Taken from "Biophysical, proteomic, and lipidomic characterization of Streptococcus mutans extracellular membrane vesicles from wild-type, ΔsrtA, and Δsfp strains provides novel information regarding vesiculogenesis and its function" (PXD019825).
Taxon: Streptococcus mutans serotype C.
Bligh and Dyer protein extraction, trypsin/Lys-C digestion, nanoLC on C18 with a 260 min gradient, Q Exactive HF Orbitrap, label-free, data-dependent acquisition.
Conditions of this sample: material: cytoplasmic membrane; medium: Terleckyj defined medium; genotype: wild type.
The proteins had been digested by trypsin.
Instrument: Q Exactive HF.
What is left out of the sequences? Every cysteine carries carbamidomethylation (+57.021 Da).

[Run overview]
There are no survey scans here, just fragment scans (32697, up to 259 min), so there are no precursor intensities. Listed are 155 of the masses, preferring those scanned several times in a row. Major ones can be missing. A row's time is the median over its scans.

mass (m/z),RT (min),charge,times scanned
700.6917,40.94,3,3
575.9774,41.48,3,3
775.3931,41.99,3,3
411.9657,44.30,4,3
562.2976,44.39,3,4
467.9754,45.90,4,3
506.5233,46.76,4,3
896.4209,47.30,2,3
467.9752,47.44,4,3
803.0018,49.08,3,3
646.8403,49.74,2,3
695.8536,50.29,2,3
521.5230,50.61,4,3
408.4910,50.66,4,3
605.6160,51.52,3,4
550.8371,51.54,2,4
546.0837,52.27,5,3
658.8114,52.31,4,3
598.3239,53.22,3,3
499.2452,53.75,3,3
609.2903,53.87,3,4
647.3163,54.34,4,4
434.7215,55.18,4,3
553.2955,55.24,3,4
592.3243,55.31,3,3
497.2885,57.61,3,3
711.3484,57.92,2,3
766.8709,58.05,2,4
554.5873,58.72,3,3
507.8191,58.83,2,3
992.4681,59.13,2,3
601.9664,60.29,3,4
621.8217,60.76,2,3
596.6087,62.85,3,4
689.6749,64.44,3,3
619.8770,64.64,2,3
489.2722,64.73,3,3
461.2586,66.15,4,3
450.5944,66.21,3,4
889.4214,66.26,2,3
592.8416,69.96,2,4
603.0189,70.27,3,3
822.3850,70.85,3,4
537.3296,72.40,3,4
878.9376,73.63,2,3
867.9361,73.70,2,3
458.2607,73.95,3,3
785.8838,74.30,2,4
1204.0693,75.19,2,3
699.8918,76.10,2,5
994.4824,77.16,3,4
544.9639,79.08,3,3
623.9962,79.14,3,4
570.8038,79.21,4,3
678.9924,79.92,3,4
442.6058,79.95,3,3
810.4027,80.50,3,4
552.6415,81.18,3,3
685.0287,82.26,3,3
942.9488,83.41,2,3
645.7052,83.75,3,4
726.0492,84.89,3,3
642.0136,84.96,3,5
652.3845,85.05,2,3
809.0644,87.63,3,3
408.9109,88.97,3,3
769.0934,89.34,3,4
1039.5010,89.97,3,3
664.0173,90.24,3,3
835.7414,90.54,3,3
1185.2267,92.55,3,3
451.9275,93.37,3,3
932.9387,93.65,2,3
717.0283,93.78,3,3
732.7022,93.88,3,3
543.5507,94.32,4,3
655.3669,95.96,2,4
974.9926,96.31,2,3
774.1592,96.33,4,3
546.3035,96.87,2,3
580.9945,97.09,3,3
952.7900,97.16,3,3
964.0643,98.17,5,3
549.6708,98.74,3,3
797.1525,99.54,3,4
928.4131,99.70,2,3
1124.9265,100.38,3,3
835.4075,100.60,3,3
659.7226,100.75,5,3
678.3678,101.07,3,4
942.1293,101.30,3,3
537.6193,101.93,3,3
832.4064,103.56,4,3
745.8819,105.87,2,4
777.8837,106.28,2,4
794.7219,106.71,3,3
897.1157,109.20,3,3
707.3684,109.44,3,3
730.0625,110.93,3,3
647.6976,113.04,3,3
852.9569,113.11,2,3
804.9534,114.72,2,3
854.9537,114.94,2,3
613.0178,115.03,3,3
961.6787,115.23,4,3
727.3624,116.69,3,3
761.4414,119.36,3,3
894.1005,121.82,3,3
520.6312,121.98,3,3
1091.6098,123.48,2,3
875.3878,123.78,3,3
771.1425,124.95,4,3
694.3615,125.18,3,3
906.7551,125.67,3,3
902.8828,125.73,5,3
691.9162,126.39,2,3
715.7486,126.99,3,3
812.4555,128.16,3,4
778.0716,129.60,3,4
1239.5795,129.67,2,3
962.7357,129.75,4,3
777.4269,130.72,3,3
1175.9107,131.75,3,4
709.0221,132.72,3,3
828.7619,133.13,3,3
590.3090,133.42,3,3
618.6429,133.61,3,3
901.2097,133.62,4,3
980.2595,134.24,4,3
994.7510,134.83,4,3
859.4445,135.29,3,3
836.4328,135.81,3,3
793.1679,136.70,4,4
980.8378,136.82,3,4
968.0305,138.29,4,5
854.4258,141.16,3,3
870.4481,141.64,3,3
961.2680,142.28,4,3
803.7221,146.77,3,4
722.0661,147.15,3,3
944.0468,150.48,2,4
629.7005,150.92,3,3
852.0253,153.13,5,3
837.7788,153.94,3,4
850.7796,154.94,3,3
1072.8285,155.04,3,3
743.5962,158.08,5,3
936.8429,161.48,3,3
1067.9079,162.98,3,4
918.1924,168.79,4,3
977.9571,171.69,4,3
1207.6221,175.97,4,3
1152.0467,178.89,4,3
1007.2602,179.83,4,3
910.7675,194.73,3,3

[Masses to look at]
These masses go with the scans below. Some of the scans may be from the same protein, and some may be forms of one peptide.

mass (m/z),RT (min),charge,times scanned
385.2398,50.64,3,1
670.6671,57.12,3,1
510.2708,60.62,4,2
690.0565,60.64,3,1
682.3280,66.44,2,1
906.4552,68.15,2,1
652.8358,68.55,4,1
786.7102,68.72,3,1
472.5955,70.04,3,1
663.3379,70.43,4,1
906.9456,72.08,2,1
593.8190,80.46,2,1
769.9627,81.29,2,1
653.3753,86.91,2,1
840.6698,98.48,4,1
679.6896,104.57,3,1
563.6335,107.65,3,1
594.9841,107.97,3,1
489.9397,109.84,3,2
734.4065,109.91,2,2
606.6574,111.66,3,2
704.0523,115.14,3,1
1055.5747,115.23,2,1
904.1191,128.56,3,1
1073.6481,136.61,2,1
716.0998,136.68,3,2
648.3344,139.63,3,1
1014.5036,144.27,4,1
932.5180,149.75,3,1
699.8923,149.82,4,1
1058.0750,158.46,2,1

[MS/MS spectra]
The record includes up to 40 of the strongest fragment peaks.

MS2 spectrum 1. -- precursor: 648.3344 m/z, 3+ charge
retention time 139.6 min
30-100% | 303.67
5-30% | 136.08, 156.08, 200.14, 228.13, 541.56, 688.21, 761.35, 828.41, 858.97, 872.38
Peak identities:
| m/z | ion |
|---|---|
| 156.08 | y1 |
| 761.35 | y6 |
| 228.13 | b2 |
| 828.41 | b8 |
| 872.38 | y7-NH3 |
| 200.14 | a2 |
| 136.08 | imm Y |
Suggested sequence: NLETAVEAIIQTYNLNH [probable]
Source protein: DUF2969 domain-containing protein (IGS65_002290, A0AAX1K484)

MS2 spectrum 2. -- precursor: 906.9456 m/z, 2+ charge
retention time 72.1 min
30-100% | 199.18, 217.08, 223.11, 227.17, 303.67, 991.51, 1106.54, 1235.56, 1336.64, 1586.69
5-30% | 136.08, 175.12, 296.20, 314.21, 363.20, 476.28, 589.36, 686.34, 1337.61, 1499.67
Peak identities:
| m/z | ion |
|---|---|
| 175.12 | y1 |
| 363.20 | y3 |
| 476.28 | y4 |
| 589.36 | y5 |
| 991.51 | y9 |
| 1106.54 | y10 |
| 1235.56 | y11 |
| 1336.64 | y12 |
| 1499.67 | y13 |
| 1586.69 | y14 |
| 227.17 | b2 |
| 314.21 | b3 |
| 1337.61 | b12 |
| 296.20 | b3-H2O |
| 199.18 | a2 |
| 136.08 | imm Y |
Suggested sequence: ILSYTEN(+0.98)GTEDIISTR [secure]
Source protein: Global transcriptional regulator Spx (spx, Q8DU17)

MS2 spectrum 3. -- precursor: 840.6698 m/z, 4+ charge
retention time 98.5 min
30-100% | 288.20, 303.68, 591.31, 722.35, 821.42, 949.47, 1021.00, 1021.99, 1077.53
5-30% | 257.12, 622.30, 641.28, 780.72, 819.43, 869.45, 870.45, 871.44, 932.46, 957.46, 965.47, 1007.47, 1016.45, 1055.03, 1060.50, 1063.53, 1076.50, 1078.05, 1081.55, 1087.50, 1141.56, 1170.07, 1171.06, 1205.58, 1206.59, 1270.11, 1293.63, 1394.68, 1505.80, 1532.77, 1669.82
Peak identities:
| m/z | ion |
|---|---|
| 288.20 | y2 |
| 591.31 | y5 |
| 722.35 | y6 |
| 821.42 | y7 |
| 949.47 | y8 |
| 1077.53 | y10 |
| 1205.58 | y11 |
| 1532.77 | b14 |
| 1669.82 | b15 |
| 1021.00 | b19++ |
| 1141.56 | b21++ |
| 1170.07 | b22++ |
| 932.46 | y8-NH3 |
| 1060.50 | y10-NH3 |
| 1171.06 | y22-NH3++ |
| 257.12 | internal-QGA |
| 1206.59 | y11 isotope |
Suggested sequence: MGLTSEILRDTAMIHGGEQLQGAQVMSTDLR at M+1 [probable]
Source protein: UDP-N-acetylglucosamine 1-carboxyvinyltransferase 1 (murA1, Q8DT57)

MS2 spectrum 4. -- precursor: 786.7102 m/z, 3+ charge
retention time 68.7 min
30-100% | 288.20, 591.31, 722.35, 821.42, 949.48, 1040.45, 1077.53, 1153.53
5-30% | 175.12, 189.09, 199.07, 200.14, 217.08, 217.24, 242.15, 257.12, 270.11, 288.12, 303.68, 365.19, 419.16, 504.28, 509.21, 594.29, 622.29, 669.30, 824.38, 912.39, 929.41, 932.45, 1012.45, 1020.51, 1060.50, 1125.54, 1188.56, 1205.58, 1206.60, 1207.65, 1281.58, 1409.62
Peak identities:
| m/z | ion |
|---|---|
| 175.12 | y1 |
| 288.20 | y2 |
| 504.28 | y4 |
| 591.31 | y5 |
| 722.35 | y6 |
| 821.42 | y7 |
| 949.48 | y8 |
| 1020.51 | y9 |
| 1077.53 | y10 |
| 1205.58 | y11 |
| 217.08 | b2 |
| 288.12 | b3 |
| 419.16 | b4 |
| 669.30 | b6 |
| 912.39 | b9 |
| 1040.45 | b10 |
| 1153.53 | b11 |
| 1281.58 | b12 |
| 1409.62 | b14 |
| 932.45 | y8-NH3 |
| 1060.50 | y10-NH3 |
| 1188.56 | y11-NH3 |
| 594.29 | y11-H2O++ |
| 199.07 | b2-H2O |
| 270.11 | b3-H2O |
| 189.09 | a2 |
| 1012.45 | a10 |
| 1125.54 | a11 |
| 242.15 | internal-QL |
| 257.12 | internal-QGA |
| 365.19 | internal-IHGG |
Suggested sequence: DTAMIHGGEQLQGAQVMSTDLR [secure]
Source protein: UDP-N-acetylglucosamine 1-carboxyvinyltransferase 1 (murA1, Q8DT57)

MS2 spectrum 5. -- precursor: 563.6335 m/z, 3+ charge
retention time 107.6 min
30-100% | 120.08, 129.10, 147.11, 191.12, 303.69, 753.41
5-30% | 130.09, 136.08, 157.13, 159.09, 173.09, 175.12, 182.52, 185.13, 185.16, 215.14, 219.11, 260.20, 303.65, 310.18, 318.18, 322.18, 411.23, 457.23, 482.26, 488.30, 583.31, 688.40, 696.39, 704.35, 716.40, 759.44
Peak identities:
| m/z | ion |
|---|---|
| 147.11 | y1 |
| 310.18 | y2 |
| 411.23 | y3 |
| 482.26 | y4 |
| 583.31 | y5 |
| 696.39 | y6 |
| 753.41 | y7 |
| 219.11 | b2 |
| 318.18 | b3 |
| 129.10 | y1-H2O |
| 130.09 | y1-NH3 |
| 191.12 | a2 |
| 157.13 | internal-LA-CO |
| 173.09 | internal-AT |
| 185.13 | internal-LA |
| 215.14 | internal-TL |
| 120.08 | imm F |
| 136.08 | imm Y |
Suggested sequence: AFVATLADFGLTATYK [secure]
Source protein: HAD-IA family hydrolase (IGS65_001930, A0AAX1K3B5)

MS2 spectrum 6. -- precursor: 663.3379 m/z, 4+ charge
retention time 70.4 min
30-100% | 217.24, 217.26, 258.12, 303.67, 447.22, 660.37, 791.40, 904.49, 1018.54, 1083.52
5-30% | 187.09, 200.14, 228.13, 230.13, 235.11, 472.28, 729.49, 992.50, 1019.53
Peak identities:
| m/z | ion |
|---|---|
| 472.28 | y4 |
| 660.37 | y6 |
| 791.40 | y7 |
| 904.49 | y8 |
| 1018.54 | y9 |
| 258.12 | b2 |
| 447.22 | b7++ |
| 992.50 | b8 |
| 228.13 | y4-NH3++ |
| 230.13 | a2 |
Suggested sequence: AWLNRHDVVFQEHNIMTSPLSR [probable]
Source protein: Global transcriptional regulator Spx (spx, Q8DU17)

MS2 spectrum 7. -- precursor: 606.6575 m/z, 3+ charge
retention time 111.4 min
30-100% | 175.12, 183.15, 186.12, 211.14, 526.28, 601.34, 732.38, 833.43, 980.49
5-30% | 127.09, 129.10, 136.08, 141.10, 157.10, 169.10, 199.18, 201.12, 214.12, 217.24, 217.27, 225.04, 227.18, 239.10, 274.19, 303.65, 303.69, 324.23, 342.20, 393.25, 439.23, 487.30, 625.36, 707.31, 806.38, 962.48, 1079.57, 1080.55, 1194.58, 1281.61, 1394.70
Peak identities:
| m/z | ion |
|---|---|
| 175.12 | y1 |
| 274.19 | y2 |
| 487.30 | y4 |
| 601.34 | y5 |
| 732.38 | y6 |
| 833.43 | y7 |
| 980.49 | y8 |
| 1079.57 | y9 |
| 1194.58 | y10 |
| 1281.61 | y11 |
| 1394.70 | y12 |
| 214.12 | b2 |
| 962.48 | y8-H2O |
| 186.12 | a2 |
| 183.15 | internal-PI-CO |
| 199.18 | internal-IL-CO |
| 201.12 | internal-LS |
| 211.14 | internal-PI |
| 227.18 | internal-IL |
| 324.23 | internal-PIL |
| 526.28 | internal-PILSD |
| 625.36 | internal-PILSDV |
Suggested sequence: NVPILSDVFTMNNVVR [secure]
Source protein: UDP-N-acetylglucosamine 1-carboxyvinyltransferase 1 (murA1, Q8DT57)

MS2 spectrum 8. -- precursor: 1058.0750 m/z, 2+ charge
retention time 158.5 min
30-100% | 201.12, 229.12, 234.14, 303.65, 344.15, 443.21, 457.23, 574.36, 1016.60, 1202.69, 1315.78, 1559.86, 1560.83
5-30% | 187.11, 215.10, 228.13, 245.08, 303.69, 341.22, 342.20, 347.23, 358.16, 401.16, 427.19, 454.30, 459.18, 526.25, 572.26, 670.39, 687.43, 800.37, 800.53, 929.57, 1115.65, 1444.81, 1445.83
Peak identities:
| m/z | ion |
|---|---|
| 234.14 | y2 |
| 347.23 | y3 |
| 574.36 | y5 |
| 687.43 | y6 |
| 800.53 | y7 |
| 929.57 | y8 |
| 1016.60 | y9 |
| 1115.65 | y10 |
| 1202.69 | y11 |
| 1315.78 | y12 |
| 1444.81 | y13 |
| 1559.86 | y14 |
| 229.12 | b2 |
| 342.20 | b3 |
| 457.23 | b4 |
| 800.37 | b7 |
| 201.12 | a2 |
| 187.11 | internal-SV |
| 215.10 | internal-DV |
| 228.13 | internal-IN |
| 245.08 | internal-DE |
| 341.22 | internal-LIN |
| 344.15 | internal-DID |
| 358.16 | internal-DEL |
| 454.30 | internal-LINL |
| 459.18 | internal-DVDE |
Suggested sequence: LDIDVDELSVSELINLISK [secure]
Source protein: Global transcriptional regulator Spx (spx, Q8DU17)

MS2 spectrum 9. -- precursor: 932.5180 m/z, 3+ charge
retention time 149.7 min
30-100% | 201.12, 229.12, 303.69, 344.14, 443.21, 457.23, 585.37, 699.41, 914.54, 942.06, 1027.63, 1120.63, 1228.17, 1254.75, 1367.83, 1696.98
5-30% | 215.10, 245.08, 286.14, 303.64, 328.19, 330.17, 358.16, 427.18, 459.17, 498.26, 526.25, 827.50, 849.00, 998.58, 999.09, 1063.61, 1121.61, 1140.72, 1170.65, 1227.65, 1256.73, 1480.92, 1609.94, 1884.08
Against scan 8, the neutral mass is about 680.40 Da heavier. Recurring here: scan 8's b2 and b4. Moved by the same mass: scan 8's y2 to 914.54 (y8 here), y3 to 1027.63 (y9 here), y5 to 1254.75 (y11 here), y6 to 1367.83 (y12 here), y7 to 1480.92 (y13 here).
Peak identities:
| m/z | ion |
|---|---|
| 585.37 | y5 |
| 699.41 | y6 |
| 827.50 | y7 |
| 914.54 | y8 |
| 1027.63 | y9 |
| 1140.72 | y10 |
| 1254.75 | y11 |
| 1367.83 | y12 |
| 1480.92 | y13 |
| 1609.94 | y14 |
| 1696.98 | y15 |
| 849.00 | y15++ |
| 942.06 | y17++ |
| 998.58 | y18++ |
| 1120.63 | y20++ |
| 1227.65 | y22++ |
| 229.12 | b2 |
| 457.23 | b4 |
| 201.12 | a2 |
| 215.10 | internal-DV |
| 245.08 | internal-DE |
| 328.19 | internal-IDV |
| 330.17 | internal-ELS |
| 344.14 | internal-DID |
| 358.16 | internal-DEL |
| 443.21 | internal-DIDV |
| 459.17 | internal-DVDE |
| 999.09 | y18++ isotope |
| 1228.17 | y22++ isotope |
Suggested sequence: LDIDVDELSVSELINLISKNPSLLR [secure]
Source protein: Global transcriptional regulator Spx (spx, Q8DU17)

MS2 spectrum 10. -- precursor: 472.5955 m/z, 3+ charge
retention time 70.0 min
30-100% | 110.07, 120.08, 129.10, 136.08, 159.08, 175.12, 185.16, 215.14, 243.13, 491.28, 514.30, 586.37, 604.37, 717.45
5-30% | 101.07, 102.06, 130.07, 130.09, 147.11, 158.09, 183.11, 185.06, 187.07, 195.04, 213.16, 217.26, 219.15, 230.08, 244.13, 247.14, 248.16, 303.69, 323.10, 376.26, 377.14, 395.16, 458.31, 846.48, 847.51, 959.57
Peak identities:
| m/z | ion |
|---|---|
| 147.11 | y1 |
| 248.16 | y2 |
| 376.26 | y3 |
| 491.28 | y4 |
| 604.37 | y5 |
| 717.45 | y6 |
| 846.48 | y7 |
| 959.57 | y8 |
| 230.08 | b2 |
| 129.10 | y1-H2O |
| 130.09 | y1-NH3 |
| 586.37 | y5-H2O |
| 101.07 | imm Q |
| 102.06 | imm E |
Suggested sequence: DNQVLEILDKTK [secure]
Source protein: HAD-IA family hydrolase (IGS65_001930, A0AAX1K3B5)

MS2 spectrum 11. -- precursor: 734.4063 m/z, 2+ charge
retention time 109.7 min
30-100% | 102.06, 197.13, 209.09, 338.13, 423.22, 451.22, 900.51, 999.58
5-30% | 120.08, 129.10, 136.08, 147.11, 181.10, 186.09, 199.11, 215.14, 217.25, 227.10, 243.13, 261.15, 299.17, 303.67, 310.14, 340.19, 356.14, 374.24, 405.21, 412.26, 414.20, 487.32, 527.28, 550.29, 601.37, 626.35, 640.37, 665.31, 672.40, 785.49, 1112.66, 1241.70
Peak identities:
| m/z | ion |
|---|---|
| 147.11 | y1 |
| 261.15 | y2 |
| 374.24 | y3 |
| 487.32 | y4 |
| 601.37 | y5 |
| 672.40 | y6 |
| 785.49 | y7 |
| 900.51 | y8 |
| 999.58 | y9 |
| 1112.66 | y10 |
| 1241.70 | y11 |
| 227.10 | b2 |
| 356.14 | b3 |
| 129.10 | y1-H2O |
| 209.09 | b2-H2O |
| 338.13 | b3-H2O |
| 451.22 | b4-H2O |
| 550.29 | b5-H2O |
| 665.31 | b6-H2O |
| 102.06 | a1 |
| 199.11 | a2 |
| 186.09 | internal-AN |
| 215.14 | internal-EI-CO |
| 243.13 | internal-EI |
| 299.17 | internal-LAN |
| 340.19 | internal-PEI |
| 412.26 | internal-LANL |
| 414.20 | internal-DLAN |
Suggested sequence: EPEIVDLANLLNK [secure]
Source protein: UDP-N-acetylglucosamine 1-carboxyvinyltransferase 1 (murA1, Q8DT57)

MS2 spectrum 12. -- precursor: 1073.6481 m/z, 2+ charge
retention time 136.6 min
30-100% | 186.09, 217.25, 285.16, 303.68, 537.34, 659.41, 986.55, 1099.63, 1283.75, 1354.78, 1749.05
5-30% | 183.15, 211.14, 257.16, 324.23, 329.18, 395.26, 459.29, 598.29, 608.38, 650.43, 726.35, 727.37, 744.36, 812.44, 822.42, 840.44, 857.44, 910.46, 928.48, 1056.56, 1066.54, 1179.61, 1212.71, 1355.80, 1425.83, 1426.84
Peak identities:
| m/z | ion |
|---|---|
| 659.41 | y6 |
| 986.55 | y9 |
| 1099.63 | y10 |
| 1212.71 | y11 |
| 1283.75 | y12 |
| 1354.78 | y13 |
| 1425.83 | y14 |
| 1749.05 | y17 |
| 186.09 | b2 |
| 285.16 | b3 |
| 608.38 | b6 |
| 257.16 | a3 |
| 183.15 | internal-LP-CO |
| 211.14 | internal-LP |
| 324.23 | internal-LPL |
| 395.26 | internal-PLLA |
| 537.34 | internal-PLLAAA |
| 1426.84 | y14 isotope |
Suggested sequence: NAVLPLLAAAILPTEGQTLLK [secure]
Source protein: UDP-N-acetylglucosamine 1-carboxyvinyltransferase 1 (murA1, Q8DT57)

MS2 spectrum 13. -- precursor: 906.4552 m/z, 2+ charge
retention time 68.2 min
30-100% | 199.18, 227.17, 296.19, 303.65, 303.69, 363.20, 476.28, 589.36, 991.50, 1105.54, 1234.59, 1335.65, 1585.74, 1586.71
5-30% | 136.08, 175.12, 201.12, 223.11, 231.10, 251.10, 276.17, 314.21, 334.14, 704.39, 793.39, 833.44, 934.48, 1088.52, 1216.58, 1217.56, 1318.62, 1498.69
Relative to scan 2, the neutral mass is about 0.98 Da lighter. The peaks in common include scan 2's b2, b3, y1, y3, y4, y5 and y9. Shifted by that mass: scan 2's y10 to 1105.54, y11 to 1234.59, y12 to 1335.65, y13 to 1498.69, y14 to 1585.74.
Peak identities:
| m/z | ion |
|---|---|
| 175.12 | y1 |
| 276.17 | y2 |
| 363.20 | y3 |
| 476.28 | y4 |
| 589.36 | y5 |
| 704.39 | y6 |
| 833.44 | y7 |
| 934.48 | y8 |
| 991.50 | y9 |
| 1105.54 | y10 |
| 1234.59 | y11 |
| 1335.65 | y12 |
| 1498.69 | y13 |
| 1585.74 | y14 |
| 793.39 | y14++ |
| 227.17 | b2 |
| 314.21 | b3 |
| 1088.52 | y10-NH3 |
| 1216.58 | y11-H2O |
| 1217.56 | y11-NH3 |
| 296.19 | b3-H2O |
| 1318.62 | b12-H2O |
| 199.18 | a2 |
| 201.12 | internal-LS |
| 223.11 | internal-SY-CO |
| 231.10 | internal-TE |
| 251.10 | internal-SY |
| 136.08 | imm Y |
Suggested sequence: ILSYTENGTEDIISTR [secure]
Source protein: Global transcriptional regulator Spx (spx, Q8DU17)

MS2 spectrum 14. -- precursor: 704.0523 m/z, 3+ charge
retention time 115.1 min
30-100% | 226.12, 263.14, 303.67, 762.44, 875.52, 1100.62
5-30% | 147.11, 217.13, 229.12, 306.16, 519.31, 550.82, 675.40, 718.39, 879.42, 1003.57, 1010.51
Peak identities:
| m/z | ion |
|---|---|
| 147.11 | y1 |
| 519.31 | y5 |
| 675.40 | y7 |
| 762.44 | y8 |
| 875.52 | y9 |
| 1003.57 | y10 |
| 1100.62 | y11 |
| 550.82 | y11++ |
| 1010.51 | b9 |
| 879.42 | b8-H2O |
| 226.12 | internal-PQ |
Suggested sequence: VGLFTDTYLPQISGVATSIK [probable]
Source protein: Glycosyltransferase family 4 protein (IGS65_000795, A0AAX1K3J6)

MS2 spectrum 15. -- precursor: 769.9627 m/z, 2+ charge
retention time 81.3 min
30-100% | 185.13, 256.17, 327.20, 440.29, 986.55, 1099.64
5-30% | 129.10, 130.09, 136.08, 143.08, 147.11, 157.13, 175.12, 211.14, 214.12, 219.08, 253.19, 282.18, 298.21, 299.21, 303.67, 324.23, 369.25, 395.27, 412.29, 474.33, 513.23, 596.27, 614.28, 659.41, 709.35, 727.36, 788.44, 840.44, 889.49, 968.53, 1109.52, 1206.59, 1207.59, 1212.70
Relative to scan 12, this peptide measures about 607.37 Da lighter. Shared peaks include scan 12's y6, y9 and y10.
Peak identities:
| m/z | ion |
|---|---|
| 147.11 | y1 |
| 474.33 | y4 |
| 659.41 | y6 |
| 788.44 | y7 |
| 986.55 | y9 |
| 1099.64 | y10 |
| 185.13 | b2 |
| 256.17 | b3 |
| 327.20 | b4 |
| 440.29 | b5 |
| 129.10 | y1-H2O |
| 130.09 | y1-NH3 |
| 157.13 | a2 |
| 299.21 | a4 |
| 412.29 | a5 |
| 143.08 | internal-AA |
| 211.14 | internal-LP |
| 214.12 | internal-AAA |
| 298.21 | internal-AIL |
| 324.23 | internal-ILP |
| 369.25 | internal-AAIL |
| 395.27 | internal-AILP |
| 513.23 | internal-PTEGQ |
| 614.28 | internal-PTEGQT |
Suggested sequence: LAAAILPTEGQTLLK [secure]
Source protein: UDP-N-acetylglucosamine 1-carboxyvinyltransferase 1 (murA1, Q8DT57)

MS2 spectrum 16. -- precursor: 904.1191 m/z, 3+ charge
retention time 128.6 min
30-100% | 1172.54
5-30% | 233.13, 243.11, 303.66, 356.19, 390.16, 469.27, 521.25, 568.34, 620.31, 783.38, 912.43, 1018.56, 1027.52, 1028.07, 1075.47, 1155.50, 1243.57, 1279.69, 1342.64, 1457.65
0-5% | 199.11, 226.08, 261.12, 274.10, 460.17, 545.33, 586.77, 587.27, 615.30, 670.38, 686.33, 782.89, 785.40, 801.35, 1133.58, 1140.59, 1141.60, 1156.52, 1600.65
Peak identities:
| m/z | ion |
|---|---|
| 521.25 | y4 |
| 620.31 | y5 |
| 783.38 | y6 |
| 912.43 | y7 |
| 1075.47 | y8 |
| 1172.54 | y9 |
| 586.77 | y9++ |
| 1243.57 | y10 |
| 1342.64 | y11 |
| 1457.65 | y12 |
| 243.11 | b2 |
| 356.19 | b3 |
| 469.27 | b4 |
| 568.34 | b5 |
| 1140.59 | b11 |
| 1155.50 | y9-NH3 |
| 226.08 | b2-NH3 |
| 233.13 | internal-PY-CO |
| 261.12 | internal-PY |
| 274.10 | internal-TGD |
| 390.16 | internal-PYE |
| 1141.60 | b11 isotope |
Suggested sequence: NQILVDATGDILDVAPYEYVSQMR [secure]
Source protein: UDP-N-acetylglucosamine 1-carboxyvinyltransferase 1 (murA1, Q8DT57)

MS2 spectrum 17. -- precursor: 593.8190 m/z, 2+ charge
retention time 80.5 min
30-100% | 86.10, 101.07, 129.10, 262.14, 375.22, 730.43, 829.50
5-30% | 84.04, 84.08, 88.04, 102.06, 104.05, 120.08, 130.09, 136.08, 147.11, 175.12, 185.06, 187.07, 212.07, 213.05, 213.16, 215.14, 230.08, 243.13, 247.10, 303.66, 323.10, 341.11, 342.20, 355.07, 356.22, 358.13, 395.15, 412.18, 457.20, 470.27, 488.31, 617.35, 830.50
Against scan 10, this peptide measures about 229.14 Da lighter. Recurring here: scan 10's b2 and y1. Shifted by that mass: scan 10's y4 to 262.14 (y2 here), y5 to 375.22 (y3 here), y6 to 488.31 (y4 here), y7 to 617.35 (y5 here), y8 to 730.43 (y6 here).
Peak identities:
| m/z | ion |
|---|---|
| 147.11 | y1 |
| 262.14 | y2 |
| 375.22 | y3 |
| 488.31 | y4 |
| 617.35 | y5 |
| 730.43 | y6 |
| 829.50 | y7 |
| 230.08 | b2 |
| 358.13 | b3 |
| 457.20 | b4 |
| 129.10 | y1-H2O |
| 130.09 | y1-NH3 |
| 470.27 | y8-H2O++ |
| 212.07 | b2-H2O |
| 213.05 | b2-NH3 |
| 341.11 | b3-NH3 |
| 88.04 | a1 |
| 213.16 | internal-VL |
| 215.14 | internal-LE-CO |
| 243.13 | internal-LE |
| 342.20 | internal-VLE |
| 356.22 | internal-LEI |
| 84.04 | imm E-H2O |
| 84.08 | imm K-NH3 |
| 86.10 | imm L/I |
| 101.07 | imm Q |
| 102.06 | imm E |
Suggested sequence: DNQVLEILDK [secure]
Source protein: HAD-IA family hydrolase (IGS65_001930, A0AAX1K3B5)

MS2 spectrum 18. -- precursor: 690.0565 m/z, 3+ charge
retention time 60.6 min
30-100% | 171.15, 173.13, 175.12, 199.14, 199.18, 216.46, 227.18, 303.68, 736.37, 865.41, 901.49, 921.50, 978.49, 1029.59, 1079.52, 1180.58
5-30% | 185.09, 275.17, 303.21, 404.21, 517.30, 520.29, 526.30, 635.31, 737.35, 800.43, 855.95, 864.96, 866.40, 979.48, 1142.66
Peak identities:
| m/z | ion |
|---|---|
| 275.17 | y3 |
| 404.21 | y4 |
| 517.30 | y5 |
| 901.49 | y9 |
| 1029.59 | y10 |
| 1142.66 | y11 |
| 800.43 | y16++ |
| 864.96 | y17++ |
| 921.50 | y18++ |
| 227.18 | b2 |
| 855.95 | y17-H2O++ |
| 199.18 | a2 |
Suggested sequence: IIIEGGNTQLKGEVVIEGAK [probable]
Source protein: UDP-N-acetylglucosamine 1-carboxyvinyltransferase 1 (murA1, Q8DT57)
Probable co-eluting peptide: VVTTLETDTMLR (2+, m/z 689.86): y1 175.12, b2 199.14, y4 520.29, y5 635.31, y6 736.37, y8 978.49, y10 1180.58

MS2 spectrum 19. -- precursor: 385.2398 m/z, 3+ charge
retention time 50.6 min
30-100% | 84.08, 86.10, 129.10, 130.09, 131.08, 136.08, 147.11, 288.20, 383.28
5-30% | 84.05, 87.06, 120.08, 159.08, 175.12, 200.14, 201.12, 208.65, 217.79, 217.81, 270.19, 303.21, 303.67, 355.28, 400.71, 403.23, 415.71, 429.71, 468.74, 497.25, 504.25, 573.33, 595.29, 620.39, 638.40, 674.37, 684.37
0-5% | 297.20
Peak identities:
| m/z | ion |
|---|---|
| 175.12 | y1 |
| 288.20 | y2 |
| 403.23 | y3 |
| 573.33 | y5 |
| 270.19 | b2 |
| 383.28 | b3 |
| 638.40 | b6 |
| 620.39 | b6-H2O |
| 355.28 | a3 |
| 86.10 | imm L/I |
Suggested sequence: RIIPTGIDLR [secure]
Source protein: Glycosyltransferase family 4 protein (IGS65_000795, A0AAX1K3J6)

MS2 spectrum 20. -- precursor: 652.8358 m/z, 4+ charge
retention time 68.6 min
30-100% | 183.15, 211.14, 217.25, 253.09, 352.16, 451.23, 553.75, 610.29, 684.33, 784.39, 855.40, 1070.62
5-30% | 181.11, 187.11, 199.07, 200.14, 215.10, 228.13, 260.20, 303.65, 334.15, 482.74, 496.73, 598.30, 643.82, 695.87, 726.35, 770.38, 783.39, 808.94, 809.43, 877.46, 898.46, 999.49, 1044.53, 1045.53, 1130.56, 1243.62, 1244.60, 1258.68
Peak identities:
| m/z | ion |
|---|---|
| 260.20 | y2 |
| 1070.62 | y9 |
| 1258.68 | y11 |
| 808.94 | y14++ |
| 877.46 | y15++ |
| 253.09 | b2 |
| 352.16 | b3 |
| 451.23 | b4 |
| 598.30 | b5 |
| 726.35 | b6 |
| 855.40 | b7 |
| 496.73 | b8++ |
| 553.75 | b9++ |
| 610.29 | b10++ |
| 334.15 | b3-H2O |
| 183.15 | internal-PL-CO |
| 187.11 | internal-DV-CO |
| 200.14 | internal-NI-CO |
| 211.14 | internal-PL |
| 215.10 | internal-DV |
| 228.13 | internal-NI |
Suggested sequence: HDVVFQEHNIMTSPLSRDELLK [secure]
Source protein: Global transcriptional regulator Spx (spx, Q8DU17)

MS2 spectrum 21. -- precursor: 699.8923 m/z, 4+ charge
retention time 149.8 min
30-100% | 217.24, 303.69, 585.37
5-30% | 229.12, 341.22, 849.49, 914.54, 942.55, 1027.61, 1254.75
Peak identities:
| m/z | ion |
|---|---|
| 585.37 | y5 |
| 914.54 | y8 |
| 1027.61 | y9 |
| 1254.75 | y11 |
| 229.12 | b2 |
| 341.22 | internal-LIN |
Suggested sequence: LDIDVDELSVSELINLISKNPSLLR at M+1 [uncertain]; or LDIDVDELSVSELIN(+0.98)LISKNPSLLR [outside chance]
Source protein: Global transcriptional regulator Spx (spx, Q8DU17), if the peptide is right

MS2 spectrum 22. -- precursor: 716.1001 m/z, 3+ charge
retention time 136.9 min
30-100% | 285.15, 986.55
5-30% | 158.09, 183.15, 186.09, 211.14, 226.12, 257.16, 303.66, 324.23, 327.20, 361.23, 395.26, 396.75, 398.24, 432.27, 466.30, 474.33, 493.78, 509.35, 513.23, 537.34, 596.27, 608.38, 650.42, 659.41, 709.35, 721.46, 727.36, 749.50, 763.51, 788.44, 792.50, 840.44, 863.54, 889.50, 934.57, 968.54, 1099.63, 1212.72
Same neutral mass as scan 12, at another charge and at about the same time. Recurring here: scan 12's b2, b3, b6, y6, y9, y10 and y11.
Peak identities:
| m/z | ion |
|---|---|
| 474.33 | y4 |
| 659.41 | y6 |
| 788.44 | y7 |
| 889.50 | y8 |
| 986.55 | y9 |
| 493.78 | y9++ |
| 1099.63 | y10 |
| 1212.72 | y11 |
| 186.09 | b2 |
| 285.15 | b3 |
| 398.24 | b4 |
| 608.38 | b6 |
| 721.46 | b7 |
| 792.50 | b8 |
| 863.54 | b9 |
| 934.57 | b10 |
| 968.54 | y9-H2O |
| 158.09 | a2 |
| 257.16 | a3 |
| 183.15 | internal-LP-CO |
| 211.14 | internal-LP |
| 324.23 | internal-LPL |
| 327.20 | internal-LAAA |
| 395.26 | internal-PLLA |
| 466.30 | internal-PLLAA |
| 513.23 | internal-PTEGQ |
| 537.34 | internal-PLLAAA |
Suggested sequence: NAVLPLLAAAILPTEGQTLLK [secure]
Source protein: UDP-N-acetylglucosamine 1-carboxyvinyltransferase 1 (murA1, Q8DT57)

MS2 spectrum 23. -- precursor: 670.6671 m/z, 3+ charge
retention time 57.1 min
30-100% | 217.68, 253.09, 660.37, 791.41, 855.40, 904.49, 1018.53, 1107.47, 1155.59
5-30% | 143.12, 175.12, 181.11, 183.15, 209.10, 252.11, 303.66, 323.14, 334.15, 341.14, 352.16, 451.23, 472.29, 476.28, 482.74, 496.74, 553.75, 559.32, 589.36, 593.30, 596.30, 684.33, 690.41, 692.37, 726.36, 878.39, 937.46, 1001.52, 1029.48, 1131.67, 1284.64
Compared with scan 20, this peptide measures about 598.33 Da lighter. Shared peaks include scan 20's b2, b3, b4, b6, b7, b8++ and b9++. Moved by the same mass: that scan's y9 to 472.29 (y4 here).
Peak identities:
| m/z | ion |
|---|---|
| 175.12 | y1 |
| 472.29 | y4 |
| 559.32 | y5 |
| 660.37 | y6 |
| 791.41 | y7 |
| 904.49 | y8 |
| 1018.53 | y9 |
| 1155.59 | y10 |
| 1284.64 | y11 |
| 253.09 | b2 |
| 352.16 | b3 |
| 451.23 | b4 |
| 726.36 | b6 |
| 855.40 | b7 |
| 496.74 | b8++ |
| 553.75 | b9++ |
| 334.15 | b3-H2O |
| 252.11 | internal-HN |
Suggested sequence: HDVVFQEHNIMTSPLSR [secure]
Source protein: Global transcriptional regulator Spx (spx, Q8DU17)

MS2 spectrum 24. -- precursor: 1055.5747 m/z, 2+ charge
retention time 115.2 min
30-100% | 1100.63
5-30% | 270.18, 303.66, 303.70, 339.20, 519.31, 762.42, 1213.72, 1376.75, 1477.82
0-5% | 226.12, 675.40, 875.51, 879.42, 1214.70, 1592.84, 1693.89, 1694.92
Same neutral mass as scan 14, at another charge and at about the same time. Recurring here: that scan's y5, y7, y8, y9 and y11.
Peak identities:
| m/z | ion |
|---|---|
| 519.31 | y5 |
| 675.40 | y7 |
| 762.42 | y8 |
| 875.51 | y9 |
| 1100.63 | y11 |
| 1213.72 | y12 |
| 1477.82 | y14 |
| 1592.84 | y15 |
| 1693.89 | y16 |
| 270.18 | b3 |
| 879.42 | b8-H2O |
| 226.12 | internal-PQ |
| 339.20 | internal-LPQ |
Suggested sequence: VGLFTDTYLPQISGVATSIK [secure]
Source protein: Glycosyltransferase family 4 protein (IGS65_000795, A0AAX1K3J6)

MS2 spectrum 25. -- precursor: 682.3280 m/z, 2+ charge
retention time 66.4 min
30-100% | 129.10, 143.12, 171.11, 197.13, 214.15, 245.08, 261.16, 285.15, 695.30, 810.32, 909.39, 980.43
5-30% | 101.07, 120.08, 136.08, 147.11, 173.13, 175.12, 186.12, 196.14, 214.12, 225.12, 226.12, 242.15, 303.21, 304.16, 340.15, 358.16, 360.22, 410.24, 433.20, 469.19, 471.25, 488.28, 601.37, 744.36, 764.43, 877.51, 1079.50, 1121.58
Peak identities:
| m/z | ion |
|---|---|
| 175.12 | y1 |
| 304.16 | y2 |
| 433.20 | y3 |
| 695.30 | y5 |
| 810.32 | y6 |
| 909.39 | y7 |
| 980.43 | y8 |
| 1079.50 | y9 |
| 171.11 | b2 |
| 285.15 | b3 |
| 143.12 | a2 |
| 186.12 | internal-NV-CO |
| 214.12 | internal-NV |
| 245.08 | internal-DE |
| 120.08 | imm F |
Suggested sequence: GLNVAVDFDEER [secure]
Source protein: UDP-N-acetylglucosamine 1-carboxyvinyltransferase 1 (murA1, Q8DT57)
Probable co-eluting peptide: QLDELYLQVNK (2+, m/z 681.87): y1 147.11, b2 242.15, y2 261.16, y3 360.22, y4 488.28, y5 601.37, y6 764.43, y7 877.51, y9 1121.58

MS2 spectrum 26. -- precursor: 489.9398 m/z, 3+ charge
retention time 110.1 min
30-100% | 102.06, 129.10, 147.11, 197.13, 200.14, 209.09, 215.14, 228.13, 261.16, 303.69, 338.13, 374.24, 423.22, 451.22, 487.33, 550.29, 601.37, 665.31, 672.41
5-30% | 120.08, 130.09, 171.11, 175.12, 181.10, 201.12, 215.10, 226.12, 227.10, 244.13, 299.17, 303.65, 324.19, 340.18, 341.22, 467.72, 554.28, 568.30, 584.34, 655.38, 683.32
The same neutral mass as scan 11, at another charge and at about the same time. The peaks in common include scan 11's b2, y1, y2, y3, y4, y5 and y6.
Peak identities:
| m/z | ion |
|---|---|
| 147.11 | y1 |
| 261.16 | y2 |
| 374.24 | y3 |
| 487.33 | y4 |
| 601.37 | y5 |
| 672.41 | y6 |
| 227.10 | b2 |
| 568.30 | b5 |
| 683.32 | b6 |
| 129.10 | y1-H2O |
| 130.09 | y1-NH3 |
| 244.13 | y2-NH3 |
| 584.34 | y5-NH3 |
| 655.38 | y6-NH3 |
| 209.09 | b2-H2O |
| 338.13 | b3-H2O |
| 451.22 | b4-H2O |
| 550.29 | b5-H2O |
| 665.31 | b6-H2O |
| 102.06 | a1 |
| 200.14 | internal-NL-CO |
| 215.10 | internal-VD |
| 228.13 | internal-NL |
| 299.17 | internal-LAN |
| 341.22 | internal-NLL |
Suggested sequence: EPEIVDLANLLNK [secure]
Source protein: UDP-N-acetylglucosamine 1-carboxyvinyltransferase 1 (murA1, Q8DT57)

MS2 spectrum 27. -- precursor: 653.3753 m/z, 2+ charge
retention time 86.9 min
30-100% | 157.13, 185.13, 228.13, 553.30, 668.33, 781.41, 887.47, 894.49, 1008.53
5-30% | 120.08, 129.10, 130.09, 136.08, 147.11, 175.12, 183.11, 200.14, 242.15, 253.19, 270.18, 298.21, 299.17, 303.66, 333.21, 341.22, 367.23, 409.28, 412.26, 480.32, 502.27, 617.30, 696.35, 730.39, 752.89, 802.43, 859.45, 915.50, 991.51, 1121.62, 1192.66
Peak identities:
| m/z | ion |
|---|---|
| 147.11 | y1 |
| 333.21 | y3 |
| 553.30 | y5 |
| 668.33 | y6 |
| 781.41 | y7 |
| 894.49 | y8 |
| 1008.53 | y9 |
| 1121.62 | y10 |
| 1192.66 | y11 |
| 185.13 | b2 |
| 298.21 | b3 |
| 412.26 | b4 |
| 129.10 | y1-H2O |
| 130.09 | y1-NH3 |
| 991.51 | y9-NH3 |
| 157.13 | a2 |
| 200.14 | internal-LN-CO |
| 228.13 | internal-LN |
| 299.17 | internal-ALN |
| 341.22 | internal-LNL |
| 136.08 | imm Y |
Suggested sequence: IALNLLDGYSVK [secure]
Source protein: Glycosyltransferase family 4 protein (IGS65_000795, A0AAX1K3J6)

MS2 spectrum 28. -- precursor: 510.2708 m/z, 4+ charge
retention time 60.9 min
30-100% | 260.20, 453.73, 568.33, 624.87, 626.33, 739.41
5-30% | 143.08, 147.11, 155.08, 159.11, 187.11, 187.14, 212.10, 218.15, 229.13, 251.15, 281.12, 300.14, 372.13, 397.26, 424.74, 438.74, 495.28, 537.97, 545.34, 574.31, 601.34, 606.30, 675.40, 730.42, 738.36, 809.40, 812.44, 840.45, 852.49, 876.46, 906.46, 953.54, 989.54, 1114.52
Peak identities:
| m/z | ion |
|---|---|
| 147.11 | y1 |
| 260.20 | y2 |
| 397.26 | y3 |
| 568.33 | y10++ |
| 624.87 | y11++ |
| 675.40 | y12++ |
| 812.44 | y15++ |
| 574.31 | y16+++ |
| 187.11 | b2 |
| 300.14 | b3-H2O |
| 159.11 | a2 |
| 212.10 | internal-PGG |
| 372.13 | internal-PGGC |
Suggested sequence: VSMPGGCTIGSRPIDLHLK [secure]
Source protein: UDP-N-acetylglucosamine 1-carboxyvinyltransferase 1 (murA1, Q8DT57)

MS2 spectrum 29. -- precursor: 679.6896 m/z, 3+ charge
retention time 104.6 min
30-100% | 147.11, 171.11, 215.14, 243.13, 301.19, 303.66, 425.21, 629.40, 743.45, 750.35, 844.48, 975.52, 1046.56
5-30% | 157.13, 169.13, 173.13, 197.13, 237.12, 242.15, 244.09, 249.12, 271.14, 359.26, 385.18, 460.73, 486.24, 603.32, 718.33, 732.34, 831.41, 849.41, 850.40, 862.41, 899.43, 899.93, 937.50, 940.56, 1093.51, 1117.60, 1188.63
Peak identities:
| m/z | ion |
|---|---|
| 147.11 | y1 |
| 359.26 | y3 |
| 629.40 | y6 |
| 743.45 | y7 |
| 844.48 | y8 |
| 975.52 | y9 |
| 1046.56 | y10 |
| 1117.60 | y11 |
| 1188.63 | y12 |
| 243.13 | b2 |
| 750.35 | b7 |
| 849.41 | b8 |
| 732.34 | b7-H2O |
| 831.41 | b8-H2O |
| 215.14 | a2 |
| 171.11 | internal-VA |
| 242.15 | internal-VAA |
| 249.12 | internal-TF |
| 271.14 | internal-GNV |
| 385.18 | internal-NGNV |
Suggested sequence: IEAGTFMVAAAMTNGNVLVK [secure]
Source protein: UDP-N-acetylglucosamine 1-carboxyvinyltransferase 1 (murA1, Q8DT57)

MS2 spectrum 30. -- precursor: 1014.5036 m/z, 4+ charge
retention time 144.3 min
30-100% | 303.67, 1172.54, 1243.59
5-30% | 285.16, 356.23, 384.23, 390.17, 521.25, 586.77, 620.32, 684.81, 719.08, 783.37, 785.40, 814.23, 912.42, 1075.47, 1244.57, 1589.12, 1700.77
Relative to scan 16, this peptide measures about 1344.65 Da heavier. Recurring here: that scan's y4, y5, y6, y7, y8, y9, y9++ and y10.
Peak identities:
| m/z | ion |
|---|---|
| 521.25 | y4 |
| 620.32 | y5 |
| 783.37 | y6 |
| 912.42 | y7 |
| 1075.47 | y8 |
| 1172.54 | y9 |
| 586.77 | y9++ |
| 1243.59 | y10 |
| 285.16 | b3 |
| 384.23 | b4 |
| 356.23 | a4 |
| 390.17 | internal-PYE |
Suggested sequence: GLNVAVDFDEERNQILVDATGDILDVAPYEYVSQMR [probable]
Source protein: UDP-N-acetylglucosamine 1-carboxyvinyltransferase 1 (murA1, Q8DT57)

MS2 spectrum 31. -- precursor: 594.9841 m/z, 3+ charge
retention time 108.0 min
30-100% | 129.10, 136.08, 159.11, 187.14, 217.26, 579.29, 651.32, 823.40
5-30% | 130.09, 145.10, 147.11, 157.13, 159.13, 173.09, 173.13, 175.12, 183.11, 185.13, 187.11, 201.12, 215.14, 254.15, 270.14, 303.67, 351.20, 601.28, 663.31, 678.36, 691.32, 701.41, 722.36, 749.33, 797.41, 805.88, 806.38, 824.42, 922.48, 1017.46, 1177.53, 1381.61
Peak identities:
| m/z | ion |
|---|---|
| 175.12 | y1 |
| 651.32 | y6 |
| 722.36 | y7 |
| 823.40 | y8 |
| 922.48 | y9 |
| 185.13 | b2 |
| 806.38 | y8-NH3 |
| 254.15 | b3-H2O |
| 157.13 | a2 |
Suggested sequence: IASLFTEVVTASNGFAR [probable]
Source protein: HAD-IA family hydrolase (IGS65_001930, A0AAX1K3B5)

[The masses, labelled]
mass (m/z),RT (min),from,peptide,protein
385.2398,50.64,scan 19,RIIPTGIDLR,Glycosyltransferase family 4 protein (A0AAX1K3J6)
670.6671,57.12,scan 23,HDVVFQEHNIMTSPLSR,spx
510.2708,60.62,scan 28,VSMPGGCTIGSRPIDLHLK,murA1
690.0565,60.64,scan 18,IIIEGGNTQLKGEVVIEGAK,murA1
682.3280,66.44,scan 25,GLNVAVDFDEER,murA1
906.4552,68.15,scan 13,ILSYTENGTEDIISTR,spx
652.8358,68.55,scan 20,HDVVFQEHNIMTSPLSRDELLK,spx
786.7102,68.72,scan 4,DTAMIHGGEQLQGAQVMSTDLR,murA1
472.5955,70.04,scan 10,DNQVLEILDKTK,HAD-IA family hydrolase (A0AAX1K3B5)
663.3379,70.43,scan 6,AWLNRHDVVFQEHNIMTSPLSR,spx
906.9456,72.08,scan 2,ILSYTEN(+0.98)GTEDIISTR,spx
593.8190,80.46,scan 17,DNQVLEILDK,HAD-IA family hydrolase (A0AAX1K3B5)
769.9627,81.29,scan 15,LAAAILPTEGQTLLK,murA1
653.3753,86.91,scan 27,IALNLLDGYSVK,Glycosyltransferase family 4 protein (A0AAX1K3J6)
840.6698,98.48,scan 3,MGLTSEILRDTAMIHGGEQLQGAQVMSTDLR at M+1,murA1
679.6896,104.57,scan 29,IEAGTFMVAAAMTNGNVLVK,murA1
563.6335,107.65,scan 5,AFVATLADFGLTATYK,HAD-IA family hydrolase (A0AAX1K3B5)
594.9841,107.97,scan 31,IASLFTEVVTASNGFAR,HAD-IA family hydrolase (A0AAX1K3B5)
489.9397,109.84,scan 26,EPEIVDLANLLNK,murA1
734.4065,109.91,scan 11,EPEIVDLANLLNK,murA1
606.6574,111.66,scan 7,NVPILSDVFTMNNVVR,murA1
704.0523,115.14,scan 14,VGLFTDTYLPQISGVATSIK,Glycosyltransferase family 4 protein (A0AAX1K3J6)
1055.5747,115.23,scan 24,VGLFTDTYLPQISGVATSIK,Glycosyltransferase family 4 protein (A0AAX1K3J6)
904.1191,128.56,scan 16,NQILVDATGDILDVAPYEYVSQMR,murA1
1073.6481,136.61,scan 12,NAVLPLLAAAILPTEGQTLLK,murA1
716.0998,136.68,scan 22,NAVLPLLAAAILPTEGQTLLK,murA1
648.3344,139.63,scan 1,NLETAVEAIIQTYNLNH,DUF2969 domain-containing protein (A0AAX1K484)
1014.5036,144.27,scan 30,GLNVAVDFDEERNQILVDATGDILDVAPYEYVSQMR,murA1
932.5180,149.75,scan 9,LDIDVDELSVSELINLISKNPSLLR,spx
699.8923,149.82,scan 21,LDIDVDELSVSELINLISKNPSLLR at M+1 (uncertain),"spx, if the peptide is right"
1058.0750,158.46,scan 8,LDIDVDELSVSELINLISK,spx

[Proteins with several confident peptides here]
- Scans 2, 6, 8, 9, 13, 20 and 23: 6 peptides of Global transcriptional regulator Spx (spx, Q8DU17). These scans cover residues 18-60 and 67-91 of its 137 residues. Scan 21 may belong here too.
- Scans 3, 4, 7, 11, 12, 15, 16, 18, 22, 25, 26, 28, 29 and 30: 12 peptides of UDP-N-acetylglucosamine 1-carboxyvinyltransferase 1 (murA1, Q8DT57). These scans cover residues 4-96, 114-132, 192-204, 237-256 and 345-375 of its 423 residues.
- Scans 5, 10, 17 and 31: 4 peptides of HAD-IA family hydrolase (IGS65_001930, A0AAX1K3B5). These scans cover residues 27-42 and 108-136 of its 194 residues.
- Scans 14, 19, 24 and 27: 3 peptides of Glycosyltransferase family 4 protein (IGS65_000795, A0AAX1K3J6). These scans cover residues 3-22, 158-169 and 173-182 of its 444 residues.